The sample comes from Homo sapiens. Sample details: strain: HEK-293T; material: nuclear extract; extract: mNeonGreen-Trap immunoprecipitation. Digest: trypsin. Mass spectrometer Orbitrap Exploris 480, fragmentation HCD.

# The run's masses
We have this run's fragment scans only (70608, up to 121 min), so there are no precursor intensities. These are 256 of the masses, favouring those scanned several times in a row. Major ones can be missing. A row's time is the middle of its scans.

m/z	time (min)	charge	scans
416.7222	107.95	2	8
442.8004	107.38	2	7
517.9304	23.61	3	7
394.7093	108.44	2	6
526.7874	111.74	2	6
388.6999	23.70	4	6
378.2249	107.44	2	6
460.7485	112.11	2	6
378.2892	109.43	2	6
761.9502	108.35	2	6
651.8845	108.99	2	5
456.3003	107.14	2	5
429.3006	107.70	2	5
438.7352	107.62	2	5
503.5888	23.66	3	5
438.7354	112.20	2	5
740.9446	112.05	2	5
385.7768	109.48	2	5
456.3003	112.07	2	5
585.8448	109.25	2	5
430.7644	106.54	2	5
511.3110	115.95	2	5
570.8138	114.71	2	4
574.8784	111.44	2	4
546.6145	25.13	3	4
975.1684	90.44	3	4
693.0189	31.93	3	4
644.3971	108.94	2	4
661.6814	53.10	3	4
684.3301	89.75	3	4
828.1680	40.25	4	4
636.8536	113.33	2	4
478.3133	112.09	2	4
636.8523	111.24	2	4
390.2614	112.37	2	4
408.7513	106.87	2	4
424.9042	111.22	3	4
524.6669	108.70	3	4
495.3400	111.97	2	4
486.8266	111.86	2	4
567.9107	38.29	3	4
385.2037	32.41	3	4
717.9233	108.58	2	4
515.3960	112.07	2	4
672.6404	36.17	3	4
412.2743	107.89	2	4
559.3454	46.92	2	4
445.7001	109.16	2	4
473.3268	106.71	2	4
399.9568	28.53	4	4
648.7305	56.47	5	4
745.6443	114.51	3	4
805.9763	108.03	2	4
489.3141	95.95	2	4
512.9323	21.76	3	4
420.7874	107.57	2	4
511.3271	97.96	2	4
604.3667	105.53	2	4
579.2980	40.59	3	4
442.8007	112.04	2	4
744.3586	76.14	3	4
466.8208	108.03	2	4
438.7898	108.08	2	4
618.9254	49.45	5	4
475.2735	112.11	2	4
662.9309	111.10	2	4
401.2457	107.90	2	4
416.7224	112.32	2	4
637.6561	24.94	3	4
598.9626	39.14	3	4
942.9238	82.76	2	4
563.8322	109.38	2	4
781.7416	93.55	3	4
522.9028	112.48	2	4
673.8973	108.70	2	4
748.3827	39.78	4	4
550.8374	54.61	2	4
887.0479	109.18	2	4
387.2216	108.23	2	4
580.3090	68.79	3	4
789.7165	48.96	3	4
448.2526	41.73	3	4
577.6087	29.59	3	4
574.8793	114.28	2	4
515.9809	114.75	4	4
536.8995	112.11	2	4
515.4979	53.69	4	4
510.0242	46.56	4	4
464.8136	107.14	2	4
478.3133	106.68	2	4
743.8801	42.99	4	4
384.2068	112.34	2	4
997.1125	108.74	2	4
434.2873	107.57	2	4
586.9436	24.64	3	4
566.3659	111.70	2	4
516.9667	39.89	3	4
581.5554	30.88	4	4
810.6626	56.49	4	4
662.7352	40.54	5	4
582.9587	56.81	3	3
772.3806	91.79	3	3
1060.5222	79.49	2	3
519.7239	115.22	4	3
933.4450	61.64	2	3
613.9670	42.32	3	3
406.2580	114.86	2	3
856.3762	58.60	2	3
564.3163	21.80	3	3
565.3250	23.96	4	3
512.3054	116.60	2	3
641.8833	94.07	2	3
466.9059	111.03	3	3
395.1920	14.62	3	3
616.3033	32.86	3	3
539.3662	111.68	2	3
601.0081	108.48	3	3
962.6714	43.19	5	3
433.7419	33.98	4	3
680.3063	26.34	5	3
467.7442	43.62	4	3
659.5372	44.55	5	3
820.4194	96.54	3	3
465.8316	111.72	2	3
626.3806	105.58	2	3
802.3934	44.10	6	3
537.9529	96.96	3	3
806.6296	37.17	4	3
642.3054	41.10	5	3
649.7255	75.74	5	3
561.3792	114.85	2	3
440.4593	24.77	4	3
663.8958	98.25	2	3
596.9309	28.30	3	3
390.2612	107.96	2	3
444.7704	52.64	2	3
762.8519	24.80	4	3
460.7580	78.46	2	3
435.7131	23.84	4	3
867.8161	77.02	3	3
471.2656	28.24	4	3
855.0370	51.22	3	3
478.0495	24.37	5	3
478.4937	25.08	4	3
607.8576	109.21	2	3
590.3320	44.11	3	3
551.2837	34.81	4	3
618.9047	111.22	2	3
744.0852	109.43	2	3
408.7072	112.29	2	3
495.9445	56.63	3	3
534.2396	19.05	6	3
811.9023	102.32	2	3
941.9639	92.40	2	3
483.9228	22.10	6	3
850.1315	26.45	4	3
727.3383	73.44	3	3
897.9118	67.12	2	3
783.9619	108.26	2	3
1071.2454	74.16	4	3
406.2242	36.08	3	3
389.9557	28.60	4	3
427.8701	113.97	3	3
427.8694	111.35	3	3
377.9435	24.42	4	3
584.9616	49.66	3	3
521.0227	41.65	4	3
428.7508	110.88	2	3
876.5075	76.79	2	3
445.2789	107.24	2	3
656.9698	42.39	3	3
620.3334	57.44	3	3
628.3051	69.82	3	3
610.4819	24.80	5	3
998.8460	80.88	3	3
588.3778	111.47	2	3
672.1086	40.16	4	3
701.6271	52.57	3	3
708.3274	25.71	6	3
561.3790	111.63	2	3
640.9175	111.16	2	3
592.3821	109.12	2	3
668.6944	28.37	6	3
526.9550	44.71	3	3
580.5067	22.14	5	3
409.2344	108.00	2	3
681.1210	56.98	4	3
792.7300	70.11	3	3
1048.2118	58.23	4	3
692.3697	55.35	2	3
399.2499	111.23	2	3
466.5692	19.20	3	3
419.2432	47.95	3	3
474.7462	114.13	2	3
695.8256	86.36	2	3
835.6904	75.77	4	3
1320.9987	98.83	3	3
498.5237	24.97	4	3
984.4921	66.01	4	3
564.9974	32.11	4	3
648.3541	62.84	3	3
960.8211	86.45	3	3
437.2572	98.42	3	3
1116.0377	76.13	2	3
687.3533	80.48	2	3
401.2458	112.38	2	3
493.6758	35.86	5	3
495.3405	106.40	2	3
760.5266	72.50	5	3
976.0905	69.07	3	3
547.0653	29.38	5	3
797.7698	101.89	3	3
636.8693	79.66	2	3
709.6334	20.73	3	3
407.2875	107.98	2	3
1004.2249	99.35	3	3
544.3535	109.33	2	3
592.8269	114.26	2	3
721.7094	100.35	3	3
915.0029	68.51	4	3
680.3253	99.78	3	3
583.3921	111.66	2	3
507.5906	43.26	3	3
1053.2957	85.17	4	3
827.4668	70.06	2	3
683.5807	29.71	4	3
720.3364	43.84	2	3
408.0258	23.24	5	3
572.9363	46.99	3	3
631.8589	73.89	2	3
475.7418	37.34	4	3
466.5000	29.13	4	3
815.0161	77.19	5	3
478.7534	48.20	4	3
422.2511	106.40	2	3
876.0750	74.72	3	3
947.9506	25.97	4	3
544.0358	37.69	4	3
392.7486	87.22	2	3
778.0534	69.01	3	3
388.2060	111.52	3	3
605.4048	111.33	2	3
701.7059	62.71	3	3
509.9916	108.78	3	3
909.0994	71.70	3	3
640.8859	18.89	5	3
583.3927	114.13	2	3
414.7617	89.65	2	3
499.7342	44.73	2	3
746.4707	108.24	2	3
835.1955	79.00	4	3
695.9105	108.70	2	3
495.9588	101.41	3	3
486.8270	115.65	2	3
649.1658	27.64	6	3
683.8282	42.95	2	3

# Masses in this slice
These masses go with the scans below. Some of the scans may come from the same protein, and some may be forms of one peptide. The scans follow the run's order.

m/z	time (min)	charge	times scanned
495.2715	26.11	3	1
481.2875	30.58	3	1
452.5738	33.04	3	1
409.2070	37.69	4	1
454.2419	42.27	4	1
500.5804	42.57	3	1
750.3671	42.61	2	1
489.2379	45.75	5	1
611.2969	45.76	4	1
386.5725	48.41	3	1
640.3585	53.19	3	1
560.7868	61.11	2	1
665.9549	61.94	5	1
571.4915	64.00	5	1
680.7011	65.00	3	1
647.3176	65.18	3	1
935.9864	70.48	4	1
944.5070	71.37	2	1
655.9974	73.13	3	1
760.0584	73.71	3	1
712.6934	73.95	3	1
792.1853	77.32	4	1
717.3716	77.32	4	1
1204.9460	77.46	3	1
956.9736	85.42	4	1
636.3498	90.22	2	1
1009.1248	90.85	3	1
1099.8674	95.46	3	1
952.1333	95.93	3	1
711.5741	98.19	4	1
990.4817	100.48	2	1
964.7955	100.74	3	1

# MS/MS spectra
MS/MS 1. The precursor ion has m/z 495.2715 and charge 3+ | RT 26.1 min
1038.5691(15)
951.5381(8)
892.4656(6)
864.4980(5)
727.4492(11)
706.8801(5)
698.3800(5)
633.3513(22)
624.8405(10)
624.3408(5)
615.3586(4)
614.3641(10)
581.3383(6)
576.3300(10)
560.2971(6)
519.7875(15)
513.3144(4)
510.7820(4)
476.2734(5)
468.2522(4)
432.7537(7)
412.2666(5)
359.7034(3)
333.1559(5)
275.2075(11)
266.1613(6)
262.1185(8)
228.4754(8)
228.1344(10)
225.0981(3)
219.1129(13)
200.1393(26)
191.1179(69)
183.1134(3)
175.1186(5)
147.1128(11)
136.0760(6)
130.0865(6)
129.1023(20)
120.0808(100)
Marked peaks: 147.1128 y1 | 275.2075 y2 | 412.2666 y3 | 513.3144 y4 | 614.3641 y5 | 727.4492 y6 | 864.4980 y7 | 432.7537 y7++ | 951.5381 y8 | 476.2734 y8++ | 1038.5691 y9 | 519.7875 y9++ | 576.3300 y10++ | 633.3513 y11++ | 706.8801 y12++ | 219.1129 b2 | 333.1559 b3 | 129.1023 y1-H2O | 130.0865 y1-NH3 | 510.7820 y9-H2O++ | 624.3408 y11-H2O++ | 624.8405 y11-NH3++ | 191.1179 a2 | 200.1393 internal NL-CO | 225.0981 internal SH | 228.1344 internal NL | 262.1185 internal FN | 266.1613 internal HK | 120.0808 immonium F
First choice: AFNLSSHLTTHKK
Confidence: very strong, 99%
From: Zinc finger protein 724 (ZNF724, A8MTY0)

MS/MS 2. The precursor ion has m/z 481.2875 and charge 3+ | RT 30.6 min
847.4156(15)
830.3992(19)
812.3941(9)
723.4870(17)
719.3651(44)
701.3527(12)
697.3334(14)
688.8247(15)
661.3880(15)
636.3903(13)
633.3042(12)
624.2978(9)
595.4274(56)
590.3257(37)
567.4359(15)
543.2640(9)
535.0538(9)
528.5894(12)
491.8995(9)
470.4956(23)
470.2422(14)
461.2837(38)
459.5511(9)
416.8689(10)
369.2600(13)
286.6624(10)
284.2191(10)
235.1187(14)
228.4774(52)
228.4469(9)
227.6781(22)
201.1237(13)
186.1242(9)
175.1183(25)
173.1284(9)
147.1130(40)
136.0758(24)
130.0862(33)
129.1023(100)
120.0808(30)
Marked peaks: 147.1130 y1 | 461.2837 y4 | 590.3257 y5 | 719.3651 y6 | 847.4156 y7 | 369.2600 b3 | 595.4274 b5 | 723.4870 b6 | 129.1023 y1-H2O | 130.0862 y1-NH3 | 286.6624 y5-H2O++ | 701.3527 y6-H2O | 830.3992 y7-NH3 | 567.4359 a5
First choice: LRVLLQEEGTRK
Confidence: very strong, 99%
From: Desmoplakin (DSP, P15924)

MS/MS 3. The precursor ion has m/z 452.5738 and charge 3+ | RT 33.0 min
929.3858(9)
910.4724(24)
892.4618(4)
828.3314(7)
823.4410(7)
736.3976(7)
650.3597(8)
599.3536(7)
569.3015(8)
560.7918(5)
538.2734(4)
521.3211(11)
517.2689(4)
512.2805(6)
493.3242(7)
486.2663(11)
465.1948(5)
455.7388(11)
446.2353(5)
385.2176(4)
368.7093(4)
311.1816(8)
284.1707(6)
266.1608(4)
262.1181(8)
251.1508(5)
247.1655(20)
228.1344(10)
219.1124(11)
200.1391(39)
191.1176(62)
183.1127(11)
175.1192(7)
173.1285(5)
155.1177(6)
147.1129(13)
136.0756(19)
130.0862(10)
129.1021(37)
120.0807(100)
Marked peaks: 147.1129 y1 | 284.1707 y2 | 385.2176 y3 | 486.2663 y4 | 599.3536 y5 | 368.7093 y6++ | 823.4410 y7 | 910.4724 y8 | 455.7388 y8++ | 512.2805 y9++ | 569.3015 y10++ | 219.1124 b2 | 446.2353 b4 | 129.1021 y1-H2O | 130.0862 y1-NH3 | 266.1608 y2-H2O | 892.4618 y8-H2O | 560.7918 y10-NH3++ | 191.1176 a2 | 200.1391 internal NI-CO | 228.1344 internal NI | 251.1508 internal HL | 262.1181 internal FN | 120.0807 immonium F
First choice: AFNISSHLTTHK
Confidence: weak, 50%
Competing matches: AFNLSSHLTTHK, weak, 50%
From: Zinc finger protein 724 (ZNF724, A8MTY0)

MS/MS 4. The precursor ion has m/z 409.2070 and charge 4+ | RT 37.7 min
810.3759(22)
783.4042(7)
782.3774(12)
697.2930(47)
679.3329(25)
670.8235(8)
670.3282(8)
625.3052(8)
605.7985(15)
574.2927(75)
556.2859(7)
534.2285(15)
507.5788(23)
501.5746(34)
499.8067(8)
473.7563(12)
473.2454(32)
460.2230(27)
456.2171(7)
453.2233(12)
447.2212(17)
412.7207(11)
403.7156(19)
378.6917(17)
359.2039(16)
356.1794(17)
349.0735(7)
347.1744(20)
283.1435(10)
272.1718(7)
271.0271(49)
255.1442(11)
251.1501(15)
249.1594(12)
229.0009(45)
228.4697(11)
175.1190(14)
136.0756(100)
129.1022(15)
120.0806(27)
Marked peaks: 175.1190 y1 | 272.1718 y2 | 359.2039 y3 | 473.2454 y4 | 574.2927 y5 | 356.1794 y6++ | 412.7207 y7++ | 605.7985 y10++ | 679.3329 y11++ | 453.2233 y11+++ | 507.5788 y12+++ | 810.3759 b6 | 255.1442 y2-NH3 | 456.2171 y4-NH3 | 556.2859 y5-H2O | 347.1744 y6-H2O++ | 403.7156 y7-H2O++ | 670.3282 y11-H2O++ | 670.8235 y11-NH3++ | 249.1594 a2 | 782.3774 a6 | 251.1501 internal LH | 534.2285 internal FDRD | 120.0806 immonium F | 136.0756 immonium Y
First choice: IYFDRDLHTNSPR
Confidence: very strong, 99%
From: Phosphatidylserine decarboxylase proenzyme, mitochondrial (PISD, Q9UG56)

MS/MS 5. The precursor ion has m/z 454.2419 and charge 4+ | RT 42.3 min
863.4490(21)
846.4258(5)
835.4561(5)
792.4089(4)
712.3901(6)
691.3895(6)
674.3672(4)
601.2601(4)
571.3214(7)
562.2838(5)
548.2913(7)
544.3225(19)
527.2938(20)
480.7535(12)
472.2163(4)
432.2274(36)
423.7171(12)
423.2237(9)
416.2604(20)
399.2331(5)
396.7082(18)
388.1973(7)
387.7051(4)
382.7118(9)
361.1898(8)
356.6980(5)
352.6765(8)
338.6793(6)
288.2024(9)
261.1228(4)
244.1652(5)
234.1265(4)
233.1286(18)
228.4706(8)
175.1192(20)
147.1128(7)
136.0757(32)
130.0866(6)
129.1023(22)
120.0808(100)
Marked peaks: 175.1192 y1 | 288.2024 y2 | 416.2604 y3 | 544.3225 y4 | 691.3895 y5 | 361.1898 b6++ | 792.4089 b7 | 396.7082 b7++ | 863.4490 b8 | 432.2274 b8++ | 480.7535 b9++ | 562.2838 b10++ | 399.2331 y3-NH3 | 527.2938 y4-NH3 | 674.3672 y5-NH3 | 352.6765 b6-NH3++ | 387.7051 b7-H2O++ | 388.1973 b7-NH3++ | 846.4258 b8-NH3 | 423.2237 b8-H2O++ | 423.7171 b8-NH3++ | 835.4561 a8 | 233.1286 internal PY-CO | 261.1228 internal PY | 120.0808 immonium F | 136.0757 immonium Y
First choice: QGLREHAAPYFQQLR
Confidence: very strong, 99%
From: E1A-binding protein p400 (EP400, Q96L91)

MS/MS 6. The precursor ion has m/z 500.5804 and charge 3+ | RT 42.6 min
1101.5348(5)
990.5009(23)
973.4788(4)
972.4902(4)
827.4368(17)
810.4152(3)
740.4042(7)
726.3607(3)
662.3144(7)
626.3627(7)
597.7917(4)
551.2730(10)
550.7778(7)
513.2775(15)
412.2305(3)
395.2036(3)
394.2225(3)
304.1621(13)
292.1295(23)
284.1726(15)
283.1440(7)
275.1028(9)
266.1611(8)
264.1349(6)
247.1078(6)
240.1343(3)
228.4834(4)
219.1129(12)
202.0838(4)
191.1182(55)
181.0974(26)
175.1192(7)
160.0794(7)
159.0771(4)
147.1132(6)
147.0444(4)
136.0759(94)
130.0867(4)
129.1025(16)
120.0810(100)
Marked peaks: 147.1132 y1 | 284.1726 y2 | 412.2305 y3 | 513.2775 y4 | 626.3627 y5 | 740.4042 y6 | 827.4368 y7 | 990.5009 y8 | 219.1129 b2 | 129.1025 y1-H2O | 130.0867 y1-NH3 | 266.1611 y2-H2O | 394.2225 y3-H2O | 395.2036 y3-NH3 | 810.4152 y7-NH3 | 972.4902 y8-H2O | 973.4788 y8-NH3 | 1101.5348 y9-NH3 | 550.7778 y9-H2O++ | 551.2730 y9-NH3++ | 191.1182 a2 | 202.0838 internal SN | 264.1349 internal YQ-CO | 292.1295 internal YQ | 120.0810 immonium F | 136.0759 immonium Y
First choice: AFYQYSNLTQHK
Confidence: very strong, 99%
From: Zinc finger protein 724 (ZNF724, A8MTY0)

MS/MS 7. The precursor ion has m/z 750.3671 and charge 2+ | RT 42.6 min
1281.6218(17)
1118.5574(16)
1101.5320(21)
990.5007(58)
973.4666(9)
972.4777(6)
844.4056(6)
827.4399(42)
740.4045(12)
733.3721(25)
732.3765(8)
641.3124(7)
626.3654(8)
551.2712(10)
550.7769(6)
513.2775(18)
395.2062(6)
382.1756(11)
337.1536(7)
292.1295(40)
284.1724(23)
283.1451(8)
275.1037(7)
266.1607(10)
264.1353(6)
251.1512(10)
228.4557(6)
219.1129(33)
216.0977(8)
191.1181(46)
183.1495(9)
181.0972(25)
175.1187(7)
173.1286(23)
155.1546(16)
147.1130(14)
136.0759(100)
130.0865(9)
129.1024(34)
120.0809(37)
The same neutral mass as scan 6, in a different charge state and at about the same time. Recurring here: that scan's b2, y1, y2, y4, y5, y6, y7 and y8.
Marked peaks: 147.1130 y1 | 284.1724 y2 | 513.2775 y4 | 626.3654 y5 | 740.4045 y6 | 827.4399 y7 | 990.5007 y8 | 1118.5574 y9 | 1281.6218 y10 | 641.3124 y10++ | 219.1129 b2 | 382.1756 b3 | 129.1024 y1-H2O | 130.0865 y1-NH3 | 266.1607 y2-H2O | 395.2062 y3-NH3 | 973.4666 y8-NH3 | 1101.5320 y9-NH3 | 550.7769 y9-H2O++ | 551.2712 y9-NH3++ | 191.1181 a2 | 264.1353 internal YQ-CO | 292.1295 internal YQ | 120.0809 immonium F | 136.0759 immonium Y
First choice: AFYQYSNLTQHK
Confidence: very strong, 99%
From: Zinc finger protein 724 (ZNF724, A8MTY0)

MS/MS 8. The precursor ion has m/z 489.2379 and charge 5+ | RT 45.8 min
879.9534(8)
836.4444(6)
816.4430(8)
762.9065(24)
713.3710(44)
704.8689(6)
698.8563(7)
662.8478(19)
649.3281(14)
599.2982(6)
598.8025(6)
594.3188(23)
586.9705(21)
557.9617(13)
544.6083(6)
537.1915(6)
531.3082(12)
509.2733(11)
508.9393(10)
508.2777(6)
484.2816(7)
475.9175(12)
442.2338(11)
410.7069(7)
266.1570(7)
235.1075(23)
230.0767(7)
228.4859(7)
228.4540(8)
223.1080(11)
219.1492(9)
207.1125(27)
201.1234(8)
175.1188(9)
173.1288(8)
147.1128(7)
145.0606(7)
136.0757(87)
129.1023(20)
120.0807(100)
Marked peaks: 147.1128 y1 | 531.3082 y4 | 266.1570 y4++ | 816.4430 y7 | 594.3188 y10++ | 662.8478 y11++ | 442.2338 y11+++ | 713.3710 y12++ | 475.9175 y12+++ | 762.9065 y13++ | 508.9393 y13+++ | 836.4444 y14++ | 557.9617 y14+++ | 879.9534 y15++ | 586.9705 y15+++ | 145.0606 b2 | 537.1915 b5 | 129.1023 y1-H2O | 173.1288 internal VT-CO | 201.1234 internal VT | 207.1125 internal FS-CO | 230.0767 internal ND | 235.1075 internal FS | 120.0807 immonium F | 136.0757 immonium Y | 509.2733 y13+++ 13C
First choice: GSYNDFSFVTHTNREGVPMRK
Confidence: very strong, 99%
From: Phosphatidylserine decarboxylase proenzyme, mitochondrial (PISD, Q9UG56)

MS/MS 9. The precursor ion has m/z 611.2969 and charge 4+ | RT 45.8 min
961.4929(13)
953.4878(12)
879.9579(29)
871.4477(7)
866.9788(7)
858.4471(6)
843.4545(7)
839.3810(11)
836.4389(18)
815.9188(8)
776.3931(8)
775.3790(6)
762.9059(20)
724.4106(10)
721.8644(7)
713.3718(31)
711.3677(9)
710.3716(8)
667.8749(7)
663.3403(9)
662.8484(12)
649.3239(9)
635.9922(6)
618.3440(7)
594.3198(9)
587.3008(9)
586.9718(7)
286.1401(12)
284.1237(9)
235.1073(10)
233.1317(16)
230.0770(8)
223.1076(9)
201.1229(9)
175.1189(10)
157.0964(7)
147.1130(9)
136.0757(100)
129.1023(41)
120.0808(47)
The same neutral mass as scan 8, in a different charge state and at about the same time. The peaks in common include that scan's y1, y10++, y11++, y12++, y13++, y14++, y15++ and y15+++.
Marked peaks: 147.1130 y1 | 594.3198 y10++ | 662.8484 y11++ | 713.3718 y12++ | 762.9059 y13++ | 836.4389 y14++ | 879.9579 y15++ | 586.9718 y15+++ | 953.4878 y16++ | 635.9922 y16+++ | 129.1023 y1-H2O | 871.4477 y15-NH3++ | 157.0964 internal GV | 201.1229 internal VT | 230.0770 internal ND | 235.1073 internal FS | 286.1401 internal EGV | 120.0808 immonium F | 136.0757 immonium Y | 587.3008 y15+++ 13C
First choice: GSYNDFSFVTHTNREGVPMRK
Confidence: strong, 90%
From: Phosphatidylserine decarboxylase proenzyme, mitochondrial (PISD, Q9UG56)

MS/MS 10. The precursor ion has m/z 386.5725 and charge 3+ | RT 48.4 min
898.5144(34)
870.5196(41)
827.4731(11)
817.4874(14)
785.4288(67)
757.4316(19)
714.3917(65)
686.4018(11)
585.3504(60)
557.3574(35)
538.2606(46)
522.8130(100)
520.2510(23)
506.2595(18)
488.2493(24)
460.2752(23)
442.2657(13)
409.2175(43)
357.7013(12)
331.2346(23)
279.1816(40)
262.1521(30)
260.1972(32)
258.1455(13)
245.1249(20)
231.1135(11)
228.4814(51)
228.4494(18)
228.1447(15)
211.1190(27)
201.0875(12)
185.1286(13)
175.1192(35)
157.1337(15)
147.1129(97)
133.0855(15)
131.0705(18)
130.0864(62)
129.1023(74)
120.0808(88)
Marked peaks: 147.1129 y1 | 260.1972 y2 | 331.2346 y3 | 460.2752 y4 | 817.4874 y7 | 522.8130 y9++ | 185.1286 b2 | 585.3504 b5 | 827.4731 b7 | 898.5144 b8 | 129.1023 y1-H2O | 130.0864 y1-NH3 | 442.2657 y4-H2O | 157.1337 a2 | 557.3574 a5 | 870.5196 a8 | 201.0875 internal EA | 228.1447 internal AR | 120.0808 immonium F
First choice: IARPFIEALK
Confidence: very strong, 99%
From: E1A-binding protein p400 (EP400, Q96L91)

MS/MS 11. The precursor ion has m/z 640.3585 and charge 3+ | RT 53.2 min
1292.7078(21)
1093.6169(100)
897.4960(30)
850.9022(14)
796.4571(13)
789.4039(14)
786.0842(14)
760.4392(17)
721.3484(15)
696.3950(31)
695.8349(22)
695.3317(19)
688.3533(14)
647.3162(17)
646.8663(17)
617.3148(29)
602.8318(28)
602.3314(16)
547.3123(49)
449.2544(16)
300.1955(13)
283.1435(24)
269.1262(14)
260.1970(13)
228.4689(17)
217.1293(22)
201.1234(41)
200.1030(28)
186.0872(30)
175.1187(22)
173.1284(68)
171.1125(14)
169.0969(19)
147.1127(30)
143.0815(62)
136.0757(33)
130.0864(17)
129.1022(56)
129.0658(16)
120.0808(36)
Marked peaks: 147.1127 y1 | 260.1970 y2 | 760.4392 y6 | 897.4960 y7 | 449.2544 y7++ | 1093.6169 y9 | 547.3123 y9++ | 1292.7078 y11 | 646.8663 y11++ | 696.3950 y12++ | 796.4571 y14++ | 143.0815 b2 | 200.1030 b3 | 129.1022 y1-H2O | 130.0864 y1-NH3 | 602.8318 y10-NH3++ | 129.0658 internal AG | 171.1125 internal VA | 173.1284 internal TV-CO | 186.0872 internal GQ | 201.1234 internal TV | 721.3484 internal PVHMQQ
First choice: AAGQTVVAQPVHMQQLLK
Confidence: very strong, 99%
From: E1A-binding protein p400 (EP400, Q96L91)

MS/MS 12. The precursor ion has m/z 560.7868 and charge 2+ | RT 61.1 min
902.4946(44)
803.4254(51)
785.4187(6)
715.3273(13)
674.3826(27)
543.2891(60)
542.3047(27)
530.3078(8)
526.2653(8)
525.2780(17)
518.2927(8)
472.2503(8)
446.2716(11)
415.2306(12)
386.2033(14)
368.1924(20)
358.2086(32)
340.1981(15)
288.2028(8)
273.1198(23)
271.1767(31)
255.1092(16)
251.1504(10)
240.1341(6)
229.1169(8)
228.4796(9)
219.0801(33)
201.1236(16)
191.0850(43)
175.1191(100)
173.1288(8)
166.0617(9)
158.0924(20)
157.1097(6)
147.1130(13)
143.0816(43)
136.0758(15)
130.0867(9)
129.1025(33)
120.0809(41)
Marked peaks: 175.1191 y1 | 288.2028 y2 | 446.2716 y4 | 674.3826 y6 | 803.4254 y7 | 902.4946 y8 | 219.0801 b2 | 157.1097 y1-H2O | 158.0924 y1-NH3 | 271.1767 y2-NH3 | 785.4187 y7-H2O | 191.0850 a2 | 201.1236 internal VE-CO | 229.1169 internal VE
First choice: SMVEDITGLR
Confidence: very strong, 99%
From: Desmoplakin (DSP, P15924)

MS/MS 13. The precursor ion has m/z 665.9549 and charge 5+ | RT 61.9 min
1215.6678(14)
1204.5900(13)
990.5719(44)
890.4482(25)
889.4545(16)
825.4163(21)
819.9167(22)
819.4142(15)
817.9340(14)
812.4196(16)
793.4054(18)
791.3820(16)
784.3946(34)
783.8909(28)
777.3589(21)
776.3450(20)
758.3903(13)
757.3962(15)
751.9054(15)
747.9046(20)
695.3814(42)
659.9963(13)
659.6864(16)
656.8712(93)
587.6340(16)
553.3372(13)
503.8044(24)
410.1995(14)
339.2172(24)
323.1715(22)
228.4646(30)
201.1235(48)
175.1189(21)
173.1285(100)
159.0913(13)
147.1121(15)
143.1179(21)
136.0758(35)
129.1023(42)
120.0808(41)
Marked peaks: 147.1121 y1 | 695.3814 y6 | 990.5719 y9 | 1215.6678 y11 | 656.8712 y12++ | 201.1235 b2 | 129.1023 y1-H2O | 173.1285 a2 | 323.1715 internal PPQ | 410.1995 internal SPPQ
First choice: SISGPSVGVMEMRSPLLAGGSPPQPVVPAHKDK
Confidence: weak, 60%
From: Nucleoporin NUP35 (NUP35, Q8NFH5), if the peptide is right

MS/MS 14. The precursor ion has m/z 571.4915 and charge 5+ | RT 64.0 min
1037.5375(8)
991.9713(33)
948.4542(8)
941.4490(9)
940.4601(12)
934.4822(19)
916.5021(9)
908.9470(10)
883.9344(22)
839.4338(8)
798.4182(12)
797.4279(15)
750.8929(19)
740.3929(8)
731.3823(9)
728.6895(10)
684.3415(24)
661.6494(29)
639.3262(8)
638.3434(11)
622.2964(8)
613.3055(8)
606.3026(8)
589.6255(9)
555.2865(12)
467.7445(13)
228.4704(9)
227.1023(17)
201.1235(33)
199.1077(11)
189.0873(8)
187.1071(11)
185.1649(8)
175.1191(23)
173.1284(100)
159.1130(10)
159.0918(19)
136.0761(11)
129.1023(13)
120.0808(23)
Marked peaks: 175.1191 y1 | 613.3055 y5 | 684.3415 y6 | 797.4279 y7 | 934.4822 y8 | 467.7445 y8++ | 638.3434 y11++ | 731.3823 y12++ | 908.9470 y15++ | 606.3026 y15+++ | 201.1235 b2 | 839.4338 b7 | 1037.5375 b9 | 173.1284 a2 | 199.1077 internal PT | 227.1023 internal PE | 159.0918 immonium W
First choice: SLQQRPEPTPEEWDLIHIATEAHR
Confidence: strong, 90%
From: Thyroid hormone receptor alpha (THRA, P10827)

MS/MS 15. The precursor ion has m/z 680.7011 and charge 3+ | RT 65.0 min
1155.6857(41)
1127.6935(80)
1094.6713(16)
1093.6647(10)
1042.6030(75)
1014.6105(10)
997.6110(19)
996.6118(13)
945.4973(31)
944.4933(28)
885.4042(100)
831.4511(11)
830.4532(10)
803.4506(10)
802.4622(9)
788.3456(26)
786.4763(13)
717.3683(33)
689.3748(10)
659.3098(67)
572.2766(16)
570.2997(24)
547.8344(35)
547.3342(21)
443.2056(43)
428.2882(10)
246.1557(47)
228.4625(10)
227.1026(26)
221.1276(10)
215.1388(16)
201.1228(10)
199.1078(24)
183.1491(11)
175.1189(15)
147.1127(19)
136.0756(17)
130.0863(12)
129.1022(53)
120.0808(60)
Marked peaks: 175.1189 y1 | 246.1557 y2 | 572.2766 y6 | 659.3098 y7 | 788.3456 y8 | 885.4042 y9 | 443.2056 y9++ | 1042.6030 b10 | 1155.6857 b11 | 831.4511 b17-H2O++ | 221.1276 a2 | 1014.6105 a10 | 1127.6935 a11 | 199.1078 internal PE-CO | 201.1228 internal SL | 227.1026 internal PE | 120.0808 immonium F
First choice: FTSLRPLLGGIPESGGPDAR
Confidence: strong, 90%
From: Nurim (NRM, Q8IXM6)
Probably mixed in: RSSPAAFINPPIGTVTPALK (3+, m/z 679.72): 147.1127 y1 | 428.2882 y4 | 570.2997 b6 | 717.3683 b7 | 830.4532 b8 | 944.4933 b9 | 996.6118 y10 | 1093.6647 y11

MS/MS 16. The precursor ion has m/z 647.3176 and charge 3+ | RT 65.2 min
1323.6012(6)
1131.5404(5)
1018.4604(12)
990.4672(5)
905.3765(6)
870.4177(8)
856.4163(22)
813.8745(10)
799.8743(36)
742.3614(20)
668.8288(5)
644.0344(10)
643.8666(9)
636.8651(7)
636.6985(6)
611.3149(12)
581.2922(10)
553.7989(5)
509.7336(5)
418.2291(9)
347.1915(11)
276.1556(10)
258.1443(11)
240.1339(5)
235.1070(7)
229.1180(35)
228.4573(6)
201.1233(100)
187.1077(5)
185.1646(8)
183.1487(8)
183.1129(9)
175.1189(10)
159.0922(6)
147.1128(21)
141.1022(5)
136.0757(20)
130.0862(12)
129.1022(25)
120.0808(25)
Marked peaks: 147.1128 y1 | 276.1556 y2 | 347.1915 y3 | 418.2291 y4 | 581.2922 y5 | 553.7989 y9++ | 611.3149 y10++ | 668.8288 y11++ | 742.3614 y12++ | 799.8743 y13++ | 856.4163 y14++ | 229.1180 b2 | 129.1022 y1-H2O | 130.0862 y1-NH3 | 258.1443 y2-H2O | 201.1233 a2 | 235.1070 internal YA | 120.0808 immonium F | 136.0757 immonium Y
First choice: DLIDFDDRQQIYAAEK
Confidence: very strong, 99%
From: Desmoplakin (DSP, P15924)

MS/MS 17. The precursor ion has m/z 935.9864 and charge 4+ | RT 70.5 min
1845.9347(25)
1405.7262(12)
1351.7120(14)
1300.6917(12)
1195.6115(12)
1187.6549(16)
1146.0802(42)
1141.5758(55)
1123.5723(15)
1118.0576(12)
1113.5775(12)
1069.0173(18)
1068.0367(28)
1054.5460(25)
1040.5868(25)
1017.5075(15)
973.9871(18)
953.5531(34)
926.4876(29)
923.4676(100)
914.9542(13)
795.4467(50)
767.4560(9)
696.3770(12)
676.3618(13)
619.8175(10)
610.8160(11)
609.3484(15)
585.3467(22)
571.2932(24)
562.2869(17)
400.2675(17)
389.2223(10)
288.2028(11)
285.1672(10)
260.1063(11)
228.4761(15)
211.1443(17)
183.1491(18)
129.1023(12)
Marked peaks: 400.2675 y3 | 585.3467 y5 | 953.5531 y9 | 1040.5868 y10 | 1187.6549 y11 | 1405.7262 y13 | 1845.9347 y18 | 923.4676 y18++ | 973.9871 y19++ | 1017.5075 y20++ | 1068.0367 y21++ | 1146.0802 y23++ | 1195.6115 y24++ | 285.1672 b2 | 609.3484 b5 | 696.3770 b6 | 795.4467 b7 | 926.4876 b8 | 1054.5460 b9 | 1141.5758 b10 | 571.2932 b10++ | 619.8175 b11++ | 1351.7120 b12 | 676.3618 b12++ | 129.1023 y1-H2O | 767.4560 y7-H2O | 914.9542 y18-NH3++ | 389.2223 b7-H2O++ | 1123.5723 b10-H2O | 562.2869 b10-H2O++ | 610.8160 b11-H2O++ | 1113.5775 a10 | 183.1491 internal PL-CO | 211.1443 internal PL | 260.1063 internal MQ
First choice: RQPNISVMQSPLVGVTSTPGTGQSMFSPASIGQPRK
Confidence: very strong, 99%
From: Nucleoporin NUP35 (NUP35, Q8NFH5)

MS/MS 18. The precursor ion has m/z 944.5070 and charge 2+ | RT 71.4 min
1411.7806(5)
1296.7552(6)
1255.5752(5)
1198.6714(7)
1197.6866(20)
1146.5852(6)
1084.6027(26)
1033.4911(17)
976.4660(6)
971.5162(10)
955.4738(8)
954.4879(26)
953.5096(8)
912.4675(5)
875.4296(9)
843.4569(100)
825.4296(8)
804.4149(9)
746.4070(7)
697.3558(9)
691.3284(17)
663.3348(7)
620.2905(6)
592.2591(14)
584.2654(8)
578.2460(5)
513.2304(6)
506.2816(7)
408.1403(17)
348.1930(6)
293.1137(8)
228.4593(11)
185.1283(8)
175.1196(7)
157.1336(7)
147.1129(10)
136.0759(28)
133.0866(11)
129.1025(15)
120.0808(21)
Marked peaks: 147.1129 y1 | 746.4070 y7 | 843.4569 y8 | 971.5162 y9 | 1084.6027 y10 | 1197.6866 y11 | 1296.7552 y12 | 1411.7806 y13 | 185.1283 b2 | 348.1930 b3 | 592.2591 b5 | 691.3284 b6 | 804.4149 b7 | 129.1025 y1-H2O | 953.5096 y9-H2O | 954.4879 y9-NH3 | 157.1336 a2 | 663.3348 a6 | 293.1137 internal YE | 408.1403 internal YED | 513.2304 internal PGTQE | 584.2654 internal PGTQEA | 136.0759 immonium Y
First choice: ALYEDVILQPGTQEALK
Confidence: very strong, 99%
From: E1A-binding protein p400 (EP400, Q96L91)

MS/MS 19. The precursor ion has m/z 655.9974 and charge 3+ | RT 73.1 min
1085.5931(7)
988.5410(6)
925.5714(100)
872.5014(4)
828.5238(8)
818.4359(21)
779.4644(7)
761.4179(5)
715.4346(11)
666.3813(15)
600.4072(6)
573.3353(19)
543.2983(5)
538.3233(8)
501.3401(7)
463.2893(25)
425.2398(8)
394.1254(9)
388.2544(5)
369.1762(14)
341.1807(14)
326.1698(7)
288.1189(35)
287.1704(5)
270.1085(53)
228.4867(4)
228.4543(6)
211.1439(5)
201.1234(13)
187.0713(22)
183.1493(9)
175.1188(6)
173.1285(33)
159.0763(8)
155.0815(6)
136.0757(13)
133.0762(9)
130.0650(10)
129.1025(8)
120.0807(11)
Marked peaks: 175.1188 y1 | 573.3353 y5 | 287.1704 y5++ | 761.4179 y7 | 818.4359 y8 | 988.5410 y10 | 1085.5931 y11 | 543.2983 y11++ | 201.1234 b2 | 173.1285 a2 | 394.1254 internal YDD | 136.0757 immonium Y
First choice: SIYDDISSPGLGSTPLTSR
Confidence: strong, 90%
From: Nucleoporin NUP35 (NUP35, Q8NFH5)
Probably mixed in: GETVPLDVLQIK (2+, m/z 656.38): 187.0713 b2 | 288.1189 b3 | 388.2544 y3 | 501.3401 y4 | 600.4072 y5 | 715.4346 y6 | 828.5238 y7 | 925.5714 y8

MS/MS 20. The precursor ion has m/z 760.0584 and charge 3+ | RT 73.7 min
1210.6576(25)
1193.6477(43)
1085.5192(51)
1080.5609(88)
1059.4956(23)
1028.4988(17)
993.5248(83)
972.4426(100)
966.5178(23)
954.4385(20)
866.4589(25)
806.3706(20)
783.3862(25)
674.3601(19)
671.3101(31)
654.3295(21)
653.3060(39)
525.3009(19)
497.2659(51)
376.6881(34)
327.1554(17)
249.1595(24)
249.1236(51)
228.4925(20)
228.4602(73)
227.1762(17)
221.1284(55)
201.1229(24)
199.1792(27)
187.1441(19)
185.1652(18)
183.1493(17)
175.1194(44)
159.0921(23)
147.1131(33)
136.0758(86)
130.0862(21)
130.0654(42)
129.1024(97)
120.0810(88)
Marked peaks: 147.1131 y1 | 525.3009 y4 | 783.3862 y6 | 993.5248 y8 | 497.2659 y8++ | 1080.5609 y9 | 1193.6477 y10 | 671.3101 b6 | 972.4426 b9 | 1085.5192 b10 | 129.1024 y1-H2O | 130.0862 y1-NH3 | 653.3060 b6-H2O | 327.1554 b6-H2O++ | 376.6881 b7-H2O++ | 954.4385 b9-H2O | 199.1792 internal IL-CO | 201.1229 internal LS | 227.1762 internal IL | 120.0810 immonium F | 136.0758 immonium Y
First choice: HTTPFSVSDILSPLEESYKK
Confidence: strong, 90%
From: Homeobox protein Nkx-2.1 (NKX2-1, P43699)

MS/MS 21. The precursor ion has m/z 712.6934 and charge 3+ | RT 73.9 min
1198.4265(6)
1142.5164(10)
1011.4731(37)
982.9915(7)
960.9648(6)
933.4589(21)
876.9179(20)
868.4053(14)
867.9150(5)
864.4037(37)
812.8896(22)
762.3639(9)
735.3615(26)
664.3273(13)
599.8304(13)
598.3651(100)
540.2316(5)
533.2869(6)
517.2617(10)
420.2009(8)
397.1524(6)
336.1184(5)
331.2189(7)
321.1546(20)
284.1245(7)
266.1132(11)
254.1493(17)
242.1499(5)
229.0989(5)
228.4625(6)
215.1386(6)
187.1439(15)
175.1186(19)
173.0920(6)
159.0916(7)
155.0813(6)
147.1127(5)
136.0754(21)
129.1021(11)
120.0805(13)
Marked peaks: 147.1127 y1 | 336.1184 b3 | 129.1021 y1-H2O | 136.0754 immonium Y
First choice: YDGLQQQLSSVERELENK
Confidence: weak, 60%
From: Testis-expressed protein 9 (TEX9, Q8N6V9), if the peptide is right
Probably mixed in: EGPMFEAMIMNR (2+, m/z 713.32): 175.1186 y1 | 284.1245 b3 | 420.2009 y3 | 533.2869 y4 | 664.3273 y5 | 735.3615 y6 | 864.4037 y7 | 1011.4731 y8 | 1142.5164 y9

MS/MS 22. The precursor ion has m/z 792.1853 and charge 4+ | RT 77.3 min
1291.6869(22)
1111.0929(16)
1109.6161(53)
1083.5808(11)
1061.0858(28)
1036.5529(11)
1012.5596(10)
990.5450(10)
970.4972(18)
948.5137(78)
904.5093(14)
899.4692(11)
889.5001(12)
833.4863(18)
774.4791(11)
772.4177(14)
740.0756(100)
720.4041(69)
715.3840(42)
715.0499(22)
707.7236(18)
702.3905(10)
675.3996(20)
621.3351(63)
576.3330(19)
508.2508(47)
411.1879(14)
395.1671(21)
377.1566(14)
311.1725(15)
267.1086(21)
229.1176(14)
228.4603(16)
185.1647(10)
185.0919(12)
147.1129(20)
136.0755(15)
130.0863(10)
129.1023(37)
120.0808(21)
Marked peaks: 147.1129 y1 | 576.3330 y5 | 675.3996 y6 | 774.4791 y7 | 889.5001 y8 | 990.5450 y9 | 1291.6869 y12 | 1012.5596 y18++ | 1061.0858 y19++ | 707.7236 y19+++ | 1109.6161 y20++ | 740.0756 y20+++ | 267.1086 b2 | 395.1671 b3 | 508.2508 b4 | 621.3351 b5 | 311.1725 b5++ | 720.4041 b6 | 833.4863 b7 | 948.5137 b8 | 129.1023 y1-H2O | 130.0863 y1-NH3 | 377.1566 b3-H2O | 702.3905 b6-H2O | 229.1176 internal LD | 411.1879 internal DPPT | 120.0808 immonium F
First choice: HEQILVLDPPTDLKFKGPFTDVVTTNLK
Confidence: very strong, 99%
From: Vesicle-associated membrane protein-associated protein A (VAPA, Q9P0L0)

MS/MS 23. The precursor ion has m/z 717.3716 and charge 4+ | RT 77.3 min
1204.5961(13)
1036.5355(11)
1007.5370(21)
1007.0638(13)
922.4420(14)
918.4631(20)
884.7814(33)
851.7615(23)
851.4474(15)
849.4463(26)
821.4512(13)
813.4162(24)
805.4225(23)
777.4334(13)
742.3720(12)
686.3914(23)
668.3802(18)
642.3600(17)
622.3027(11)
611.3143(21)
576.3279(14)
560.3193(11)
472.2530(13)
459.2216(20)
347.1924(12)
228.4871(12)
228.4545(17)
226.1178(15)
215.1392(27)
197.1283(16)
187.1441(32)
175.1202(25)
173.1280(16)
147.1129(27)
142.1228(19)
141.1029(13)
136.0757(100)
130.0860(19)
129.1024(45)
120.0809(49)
Against scan 16, this peptide measures about 926.53 Da heavier. The peaks in common include that scan's y1, y3 and y10++.
Marked peaks: 147.1129 y1 | 347.1924 y3 | 611.3143 y10++ | 813.4162 y21+++ | 851.7615 y22+++ | 884.7814 y23+++ | 918.4631 y24+++ | 215.1392 b2 | 129.1024 y1-H2O | 130.0860 y1-NH3 | 1204.5961 y10-NH3 | 197.1283 b2-H2O | 187.1441 a2 | 120.0809 immonium F | 136.0757 immonium Y
First choice: LTVDSAIARDLIDFDDRQQIYAAEK
Confidence: strong, 90%
From: Desmoplakin (DSP, P15924)

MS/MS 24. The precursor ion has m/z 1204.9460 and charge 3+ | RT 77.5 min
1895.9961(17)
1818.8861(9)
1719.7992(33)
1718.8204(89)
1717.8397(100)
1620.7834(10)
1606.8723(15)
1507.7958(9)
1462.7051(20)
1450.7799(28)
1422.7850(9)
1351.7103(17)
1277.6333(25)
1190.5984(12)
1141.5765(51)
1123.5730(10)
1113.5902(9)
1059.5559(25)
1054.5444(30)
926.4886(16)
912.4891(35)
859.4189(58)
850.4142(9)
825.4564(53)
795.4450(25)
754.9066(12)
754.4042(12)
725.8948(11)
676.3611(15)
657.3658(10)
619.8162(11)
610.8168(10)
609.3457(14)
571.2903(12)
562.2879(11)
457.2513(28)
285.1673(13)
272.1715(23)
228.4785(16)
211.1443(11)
Relative to scan 17, the neutral mass is about 128.10 Da lighter. The peaks in common include that scan's b7, b8, b9, b10, b10++, b11++, b12 and b12++. Shifted by that mass: scan 17's y3 to 272.1715 (y2 here), y5 to 457.2513 (y4 here), y9 to 825.4564 (y8 here), y10 to 912.4891 (y9 here), y11 to 1059.5559 (y10 here).
Marked peaks: 272.1715 y2 | 457.2513 y4 | 657.3658 y6 | 825.4564 y8 | 912.4891 y9 | 1059.5559 y10 | 1190.5984 y11 | 1277.6333 y12 | 1462.7051 y14 | 1620.7834 y16 | 1717.8397 y17 | 859.4189 y17++ | 1818.8861 y18 | 285.1673 b2 | 609.3457 b5 | 795.4450 b7 | 926.4886 b8 | 1054.5444 b9 | 1141.5765 b10 | 571.2903 b10++ | 619.8162 b11++ | 1351.7103 b12 | 676.3611 b12++ | 1450.7799 b13 | 725.8948 b13++ | 1507.7958 b14 | 754.4042 b14++ | 1606.8723 b15 | 1895.9961 b18 | 850.4142 y17-H2O++ | 1123.5730 b10-H2O | 562.2879 b10-H2O++ | 610.8168 b11-H2O++ | 1422.7850 a13 | 211.1443 internal PL | 754.9066 b14++ 13C
First choice: RQPNISVMQSPLVGVTSTPGTGQSMFSPASIGQPR
Confidence: very strong, 99%
From: Nucleoporin NUP35 (NUP35, Q8NFH5)

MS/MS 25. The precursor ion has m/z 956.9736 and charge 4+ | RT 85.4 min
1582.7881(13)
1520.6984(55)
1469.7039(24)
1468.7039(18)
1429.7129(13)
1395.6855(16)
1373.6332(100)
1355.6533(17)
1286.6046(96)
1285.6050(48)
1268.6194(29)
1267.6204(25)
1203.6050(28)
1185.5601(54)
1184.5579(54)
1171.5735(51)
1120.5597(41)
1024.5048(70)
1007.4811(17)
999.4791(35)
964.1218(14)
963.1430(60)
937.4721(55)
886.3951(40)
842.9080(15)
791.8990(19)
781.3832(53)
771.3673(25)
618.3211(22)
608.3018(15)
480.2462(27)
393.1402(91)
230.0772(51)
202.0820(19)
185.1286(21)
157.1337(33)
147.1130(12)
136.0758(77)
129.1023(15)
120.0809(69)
Marked peaks: 1203.6050 y10 | 1395.6855 y24++ | 963.1430 y25+++ | 120.0809 immonium F
First choice: FMVQTIFAPPNTSDMEAVWKEAKPDELMDSKLR
Confidence: weak, 60%
From: Vesicle-associated membrane protein-associated protein A (VAPA, Q9P0L0), if the peptide is right

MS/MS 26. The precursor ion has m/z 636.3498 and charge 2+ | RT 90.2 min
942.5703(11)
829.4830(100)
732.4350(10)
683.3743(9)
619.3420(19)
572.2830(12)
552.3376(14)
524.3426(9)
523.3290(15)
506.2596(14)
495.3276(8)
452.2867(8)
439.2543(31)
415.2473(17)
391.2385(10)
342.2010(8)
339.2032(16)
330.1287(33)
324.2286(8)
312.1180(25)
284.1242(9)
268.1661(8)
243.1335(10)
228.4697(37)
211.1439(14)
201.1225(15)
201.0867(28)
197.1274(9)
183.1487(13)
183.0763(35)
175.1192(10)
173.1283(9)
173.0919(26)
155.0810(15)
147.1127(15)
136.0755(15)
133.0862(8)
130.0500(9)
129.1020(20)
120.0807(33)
Marked peaks: 147.1127 y1 | 391.2385 y3 | 506.2596 y4 | 619.3420 y5 | 732.4350 y6 | 829.4830 y7 | 415.2473 y7++ | 942.5703 y8 | 201.0867 b2 | 330.1287 b3 | 129.1020 y1-H2O | 183.0763 b2-H2O | 312.1180 b3-H2O | 173.0919 a2 | 183.1487 internal LP-CO | 211.1439 internal LP | 243.1335 internal EL | 324.2286 internal LPL | 342.2010 internal LLD | 439.2543 internal PLLD | 552.3376 internal PLLDL | 683.3743 internal PLLDLM
First choice: EAELPLLDLMK
Confidence: very strong, 99%
From: E1A-binding protein p400 (EP400, Q96L91)

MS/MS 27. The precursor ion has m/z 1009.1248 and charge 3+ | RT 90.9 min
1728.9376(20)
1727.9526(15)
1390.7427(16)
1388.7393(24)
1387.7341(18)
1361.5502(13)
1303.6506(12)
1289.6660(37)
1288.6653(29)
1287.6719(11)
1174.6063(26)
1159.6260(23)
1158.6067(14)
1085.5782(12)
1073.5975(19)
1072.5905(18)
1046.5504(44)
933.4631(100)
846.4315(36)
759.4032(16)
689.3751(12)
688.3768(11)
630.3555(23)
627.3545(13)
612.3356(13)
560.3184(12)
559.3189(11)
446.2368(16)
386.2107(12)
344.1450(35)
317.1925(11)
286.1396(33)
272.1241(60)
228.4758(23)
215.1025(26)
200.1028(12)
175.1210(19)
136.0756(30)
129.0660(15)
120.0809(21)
Marked peaks: 175.1210 y1 | 317.1925 y3 | 446.2368 y4 | 559.3189 y5 | 630.3555 y6 | 759.4032 y7 | 846.4315 y8 | 933.4631 y9 | 1046.5504 y10 | 1174.6063 y11 | 1303.6506 y12 | 215.1025 b2 | 344.1450 b3 | 272.1241 internal EAA | 120.0809 immonium F | 136.0756 immonium Y
First choice: VDEFPLCGHMVSDEYEQLSSEALEAAR
Confidence: very strong, 99%
From: Large ribosomal subunit protein uL16 (RPL10, P27635)

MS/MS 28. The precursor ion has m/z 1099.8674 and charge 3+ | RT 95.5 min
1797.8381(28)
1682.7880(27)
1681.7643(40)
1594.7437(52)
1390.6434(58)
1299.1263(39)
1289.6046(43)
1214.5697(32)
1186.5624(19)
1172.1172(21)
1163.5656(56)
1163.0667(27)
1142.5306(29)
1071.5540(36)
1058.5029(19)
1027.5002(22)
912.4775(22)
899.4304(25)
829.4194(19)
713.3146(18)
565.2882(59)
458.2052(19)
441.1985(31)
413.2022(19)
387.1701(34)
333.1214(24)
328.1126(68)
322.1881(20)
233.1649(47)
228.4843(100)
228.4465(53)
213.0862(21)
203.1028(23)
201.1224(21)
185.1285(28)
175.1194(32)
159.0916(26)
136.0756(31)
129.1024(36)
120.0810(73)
Marked peaks: 829.4194 y7 | 1186.5624 y10 | 1797.8381 y16 | 899.4304 y16++ | 1163.0667 y21++ | 1299.1263 y24++ | 129.1024 y1-H2O | 1682.7880 y15-H2O | 233.1649 a2 | 328.1126 internal PDD | 441.1985 internal LPDD | 120.0810 immonium F | 1163.5656 y21++ 13C
First choice: FLPDDIGQSPIVSMPDGDKVDLEAFSEFTK
Confidence: weak, 60%
From: Thyroid hormone receptor alpha (THRA, P10827), if the peptide is right

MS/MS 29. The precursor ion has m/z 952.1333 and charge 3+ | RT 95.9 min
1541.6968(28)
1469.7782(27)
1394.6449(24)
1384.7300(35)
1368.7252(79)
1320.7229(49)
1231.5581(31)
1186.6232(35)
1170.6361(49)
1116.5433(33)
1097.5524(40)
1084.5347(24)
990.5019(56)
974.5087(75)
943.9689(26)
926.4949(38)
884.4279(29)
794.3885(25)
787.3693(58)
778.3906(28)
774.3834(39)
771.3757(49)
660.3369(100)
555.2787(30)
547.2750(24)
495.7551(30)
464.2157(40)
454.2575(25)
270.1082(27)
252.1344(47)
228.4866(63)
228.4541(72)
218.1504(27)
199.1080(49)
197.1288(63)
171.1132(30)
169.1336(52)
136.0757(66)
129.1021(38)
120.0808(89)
Marked peaks: 218.1504 y2 | 464.2157 y4 | 660.3369 y6 | 774.3834 y7 | 1116.5433 y10 | 1231.5581 y11 | 1394.6449 y12 | 1541.6968 y13 | 129.1021 y1-H2O | 1097.5524 b11-H2O | 120.0808 immonium F | 136.0757 immonium Y
First choice: TTGINLVEADTVVFYDNDLNPVMDAK
Confidence: strong, 90%
From: E1A-binding protein p400 (EP400, Q96L91)

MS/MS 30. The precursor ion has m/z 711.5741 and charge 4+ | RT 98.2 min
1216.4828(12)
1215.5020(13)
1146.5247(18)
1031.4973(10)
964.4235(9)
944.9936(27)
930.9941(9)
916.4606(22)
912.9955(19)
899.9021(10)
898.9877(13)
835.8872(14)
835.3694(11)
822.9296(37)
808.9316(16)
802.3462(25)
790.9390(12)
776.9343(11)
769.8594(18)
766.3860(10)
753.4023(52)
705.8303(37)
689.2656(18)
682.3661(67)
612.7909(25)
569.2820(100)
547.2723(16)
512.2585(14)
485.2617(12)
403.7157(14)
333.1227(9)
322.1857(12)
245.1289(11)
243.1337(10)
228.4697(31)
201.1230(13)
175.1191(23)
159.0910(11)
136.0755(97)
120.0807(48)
Marked peaks: 175.1191 y1 | 403.7157 y6++ | 547.2723 y9++ | 612.7909 y10++ | 705.8303 y11++ | 769.8594 y12++ | 899.9021 y14++ | 964.4235 y15++ | 689.2656 b5 | 802.3462 b6 | 485.2617 internal LLEE | 120.0807 immonium F | 136.0755 immonium Y | 159.0910 immonium W
First choice: SHWDYLLEEMQWMATDFAQERR via the M+1 peak
Confidence: very strong, 99%
From: E1A-binding protein p400 (EP400, Q96L91)

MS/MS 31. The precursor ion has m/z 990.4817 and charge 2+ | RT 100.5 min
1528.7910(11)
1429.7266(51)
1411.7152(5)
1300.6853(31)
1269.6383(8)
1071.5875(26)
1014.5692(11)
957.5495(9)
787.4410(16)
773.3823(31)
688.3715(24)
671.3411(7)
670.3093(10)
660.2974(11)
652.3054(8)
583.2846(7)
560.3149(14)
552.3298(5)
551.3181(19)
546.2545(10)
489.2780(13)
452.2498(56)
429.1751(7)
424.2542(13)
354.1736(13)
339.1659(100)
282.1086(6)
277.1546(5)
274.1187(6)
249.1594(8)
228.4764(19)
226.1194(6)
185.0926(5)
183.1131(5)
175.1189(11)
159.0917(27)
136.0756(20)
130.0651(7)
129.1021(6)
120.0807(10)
Marked peaks: 546.2545 b5 | 660.2974 b6 | 773.3823 b7 | 282.1086 b3-H2O | 429.1751 b4-H2O | 185.0926 a2 | 120.0807 immonium F | 136.0756 immonium Y | 159.0917 immonium W
First choice: DPSFVNIPQQTQSWYLG
Confidence: weak, 60%
From: Nuclear factor 1 A-type (NFIA, Q12857), if the peptide is right

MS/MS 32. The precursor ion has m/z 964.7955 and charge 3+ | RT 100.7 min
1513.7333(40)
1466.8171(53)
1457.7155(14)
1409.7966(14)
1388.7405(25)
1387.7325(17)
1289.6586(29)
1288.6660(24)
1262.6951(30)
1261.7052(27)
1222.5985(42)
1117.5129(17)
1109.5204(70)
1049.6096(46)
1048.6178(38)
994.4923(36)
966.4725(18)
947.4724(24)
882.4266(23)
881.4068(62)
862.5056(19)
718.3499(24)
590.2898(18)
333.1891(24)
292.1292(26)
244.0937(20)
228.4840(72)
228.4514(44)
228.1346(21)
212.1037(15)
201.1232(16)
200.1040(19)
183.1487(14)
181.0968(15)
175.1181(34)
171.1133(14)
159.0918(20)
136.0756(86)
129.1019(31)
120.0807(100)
Marked peaks: 175.1181 y1 | 333.1891 y3 | 590.2898 y5 | 718.3499 y6 | 881.4068 y7 | 994.4923 y8 | 1109.5204 y9 | 1222.5985 y10 | 1513.7333 y13 | 1117.5129 b11-H2O | 171.1133 internal IG | 200.1040 internal QA | 201.1232 internal SL | 292.1292 internal YQ | 120.0807 immonium F | 136.0756 immonium Y
First choice: MQAQGSLFQGSMIGSFIDIYQQEGTR
Confidence: strong, 90%
From: Brain mitochondrial carrier protein 1 (SLC25A14, O95258)

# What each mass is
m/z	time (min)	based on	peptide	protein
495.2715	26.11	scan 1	AFNLSSHLTTHKK	ZNF724
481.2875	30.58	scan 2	LRVLLQEEGTRK	DSP
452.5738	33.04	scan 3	AFNISSHLTTHK (I or L uncertain)	ZNF724
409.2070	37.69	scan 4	IYFDRDLHTNSPR	PISD
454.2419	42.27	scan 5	QGLREHAAPYFQQLR	EP400
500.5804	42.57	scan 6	AFYQYSNLTQHK	ZNF724
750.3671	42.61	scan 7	AFYQYSNLTQHK	ZNF724
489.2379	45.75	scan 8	GSYNDFSFVTHTNREGVPMRK	PISD
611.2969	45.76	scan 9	GSYNDFSFVTHTNREGVPMRK	PISD
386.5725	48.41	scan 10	IARPFIEALK	EP400
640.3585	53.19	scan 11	AAGQTVVAQPVHMQQLLK	EP400
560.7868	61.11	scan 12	SMVEDITGLR	DSP
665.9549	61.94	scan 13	SISGPSVGVMEMRSPLLAGGSPPQPVVPAHKDK (uncertain)	NUP35, if the peptide is right
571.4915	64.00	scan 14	SLQQRPEPTPEEWDLIHIATEAHR	THRA
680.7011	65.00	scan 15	FTSLRPLLGGIPESGGPDAR	NRM
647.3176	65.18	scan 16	DLIDFDDRQQIYAAEK	DSP
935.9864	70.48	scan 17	RQPNISVMQSPLVGVTSTPGTGQSMFSPASIGQPRK	NUP35
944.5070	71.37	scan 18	ALYEDVILQPGTQEALK	EP400
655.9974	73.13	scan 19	SIYDDISSPGLGSTPLTSR	NUP35
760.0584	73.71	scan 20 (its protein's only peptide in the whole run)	HTTPFSVSDILSPLEESYKK	NKX2-1 (rests on one peptide)
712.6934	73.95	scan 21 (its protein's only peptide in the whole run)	YDGLQQQLSSVERELENK (uncertain)	TEX9, if the peptide is right (rests on one peptide)
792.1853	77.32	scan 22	HEQILVLDPPTDLKFKGPFTDVVTTNLK	VAPA
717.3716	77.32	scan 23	LTVDSAIARDLIDFDDRQQIYAAEK	DSP
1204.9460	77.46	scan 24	RQPNISVMQSPLVGVTSTPGTGQSMFSPASIGQPR	NUP35
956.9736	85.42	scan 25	FMVQTIFAPPNTSDMEAVWKEAKPDELMDSKLR (uncertain)	VAPA, if the peptide is right
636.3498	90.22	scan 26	EAELPLLDLMK	EP400
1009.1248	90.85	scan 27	VDEFPLCGHMVSDEYEQLSSEALEAAR	RPL10
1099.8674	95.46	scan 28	FLPDDIGQSPIVSMPDGDKVDLEAFSEFTK (uncertain)	THRA, if the peptide is right
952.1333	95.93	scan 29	TTGINLVEADTVVFYDNDLNPVMDAK	EP400
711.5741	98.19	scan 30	SHWDYLLEEMQWMATDFAQERR via the M+1 peak	EP400
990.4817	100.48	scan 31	DPSFVNIPQQTQSWYLG (uncertain)	NFIA, if the peptide is right
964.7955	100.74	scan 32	MQAQGSLFQGSMIGSFIDIYQQEGTR	SLC25A14

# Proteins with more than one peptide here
- Scans 1, 3, 6 and 7: 3 peptides of Zinc finger protein 724 (ZNF724, A8MTY0). These scans cover residues 262-273, 486-498 and 542-553 of its 619 residues.
- Scans 2, 12, 16 and 23: 4 peptides of Desmoplakin (DSP, P15924). These scans cover residues 1174-1185, 2067-2091 and 2792-2801 of its 2871 residues.
- Scans 4, 8 and 9: 2 peptides of Phosphatidylserine decarboxylase proenzyme, mitochondrial (PISD, Q9UG56). These scans cover residues 331-343 and 347-367 of its 409 residues.
- Scans 5, 10, 11, 18, 26, 29 and 30: 7 peptides of E1A-binding protein p400 (EP400, Q96L91). These scans cover residues 810-831, 978-988, 1334-1350, 1863-1877, 1977-2002, 2099-2108 and 2951-2968 of its 3159 residues.
- Scans 17, 19 and 24: 3 peptides of Nucleoporin NUP35 (NUP35, Q8NFH5). These scans cover residues 93-147 of its 326 residues. Scan 13 may belong here too.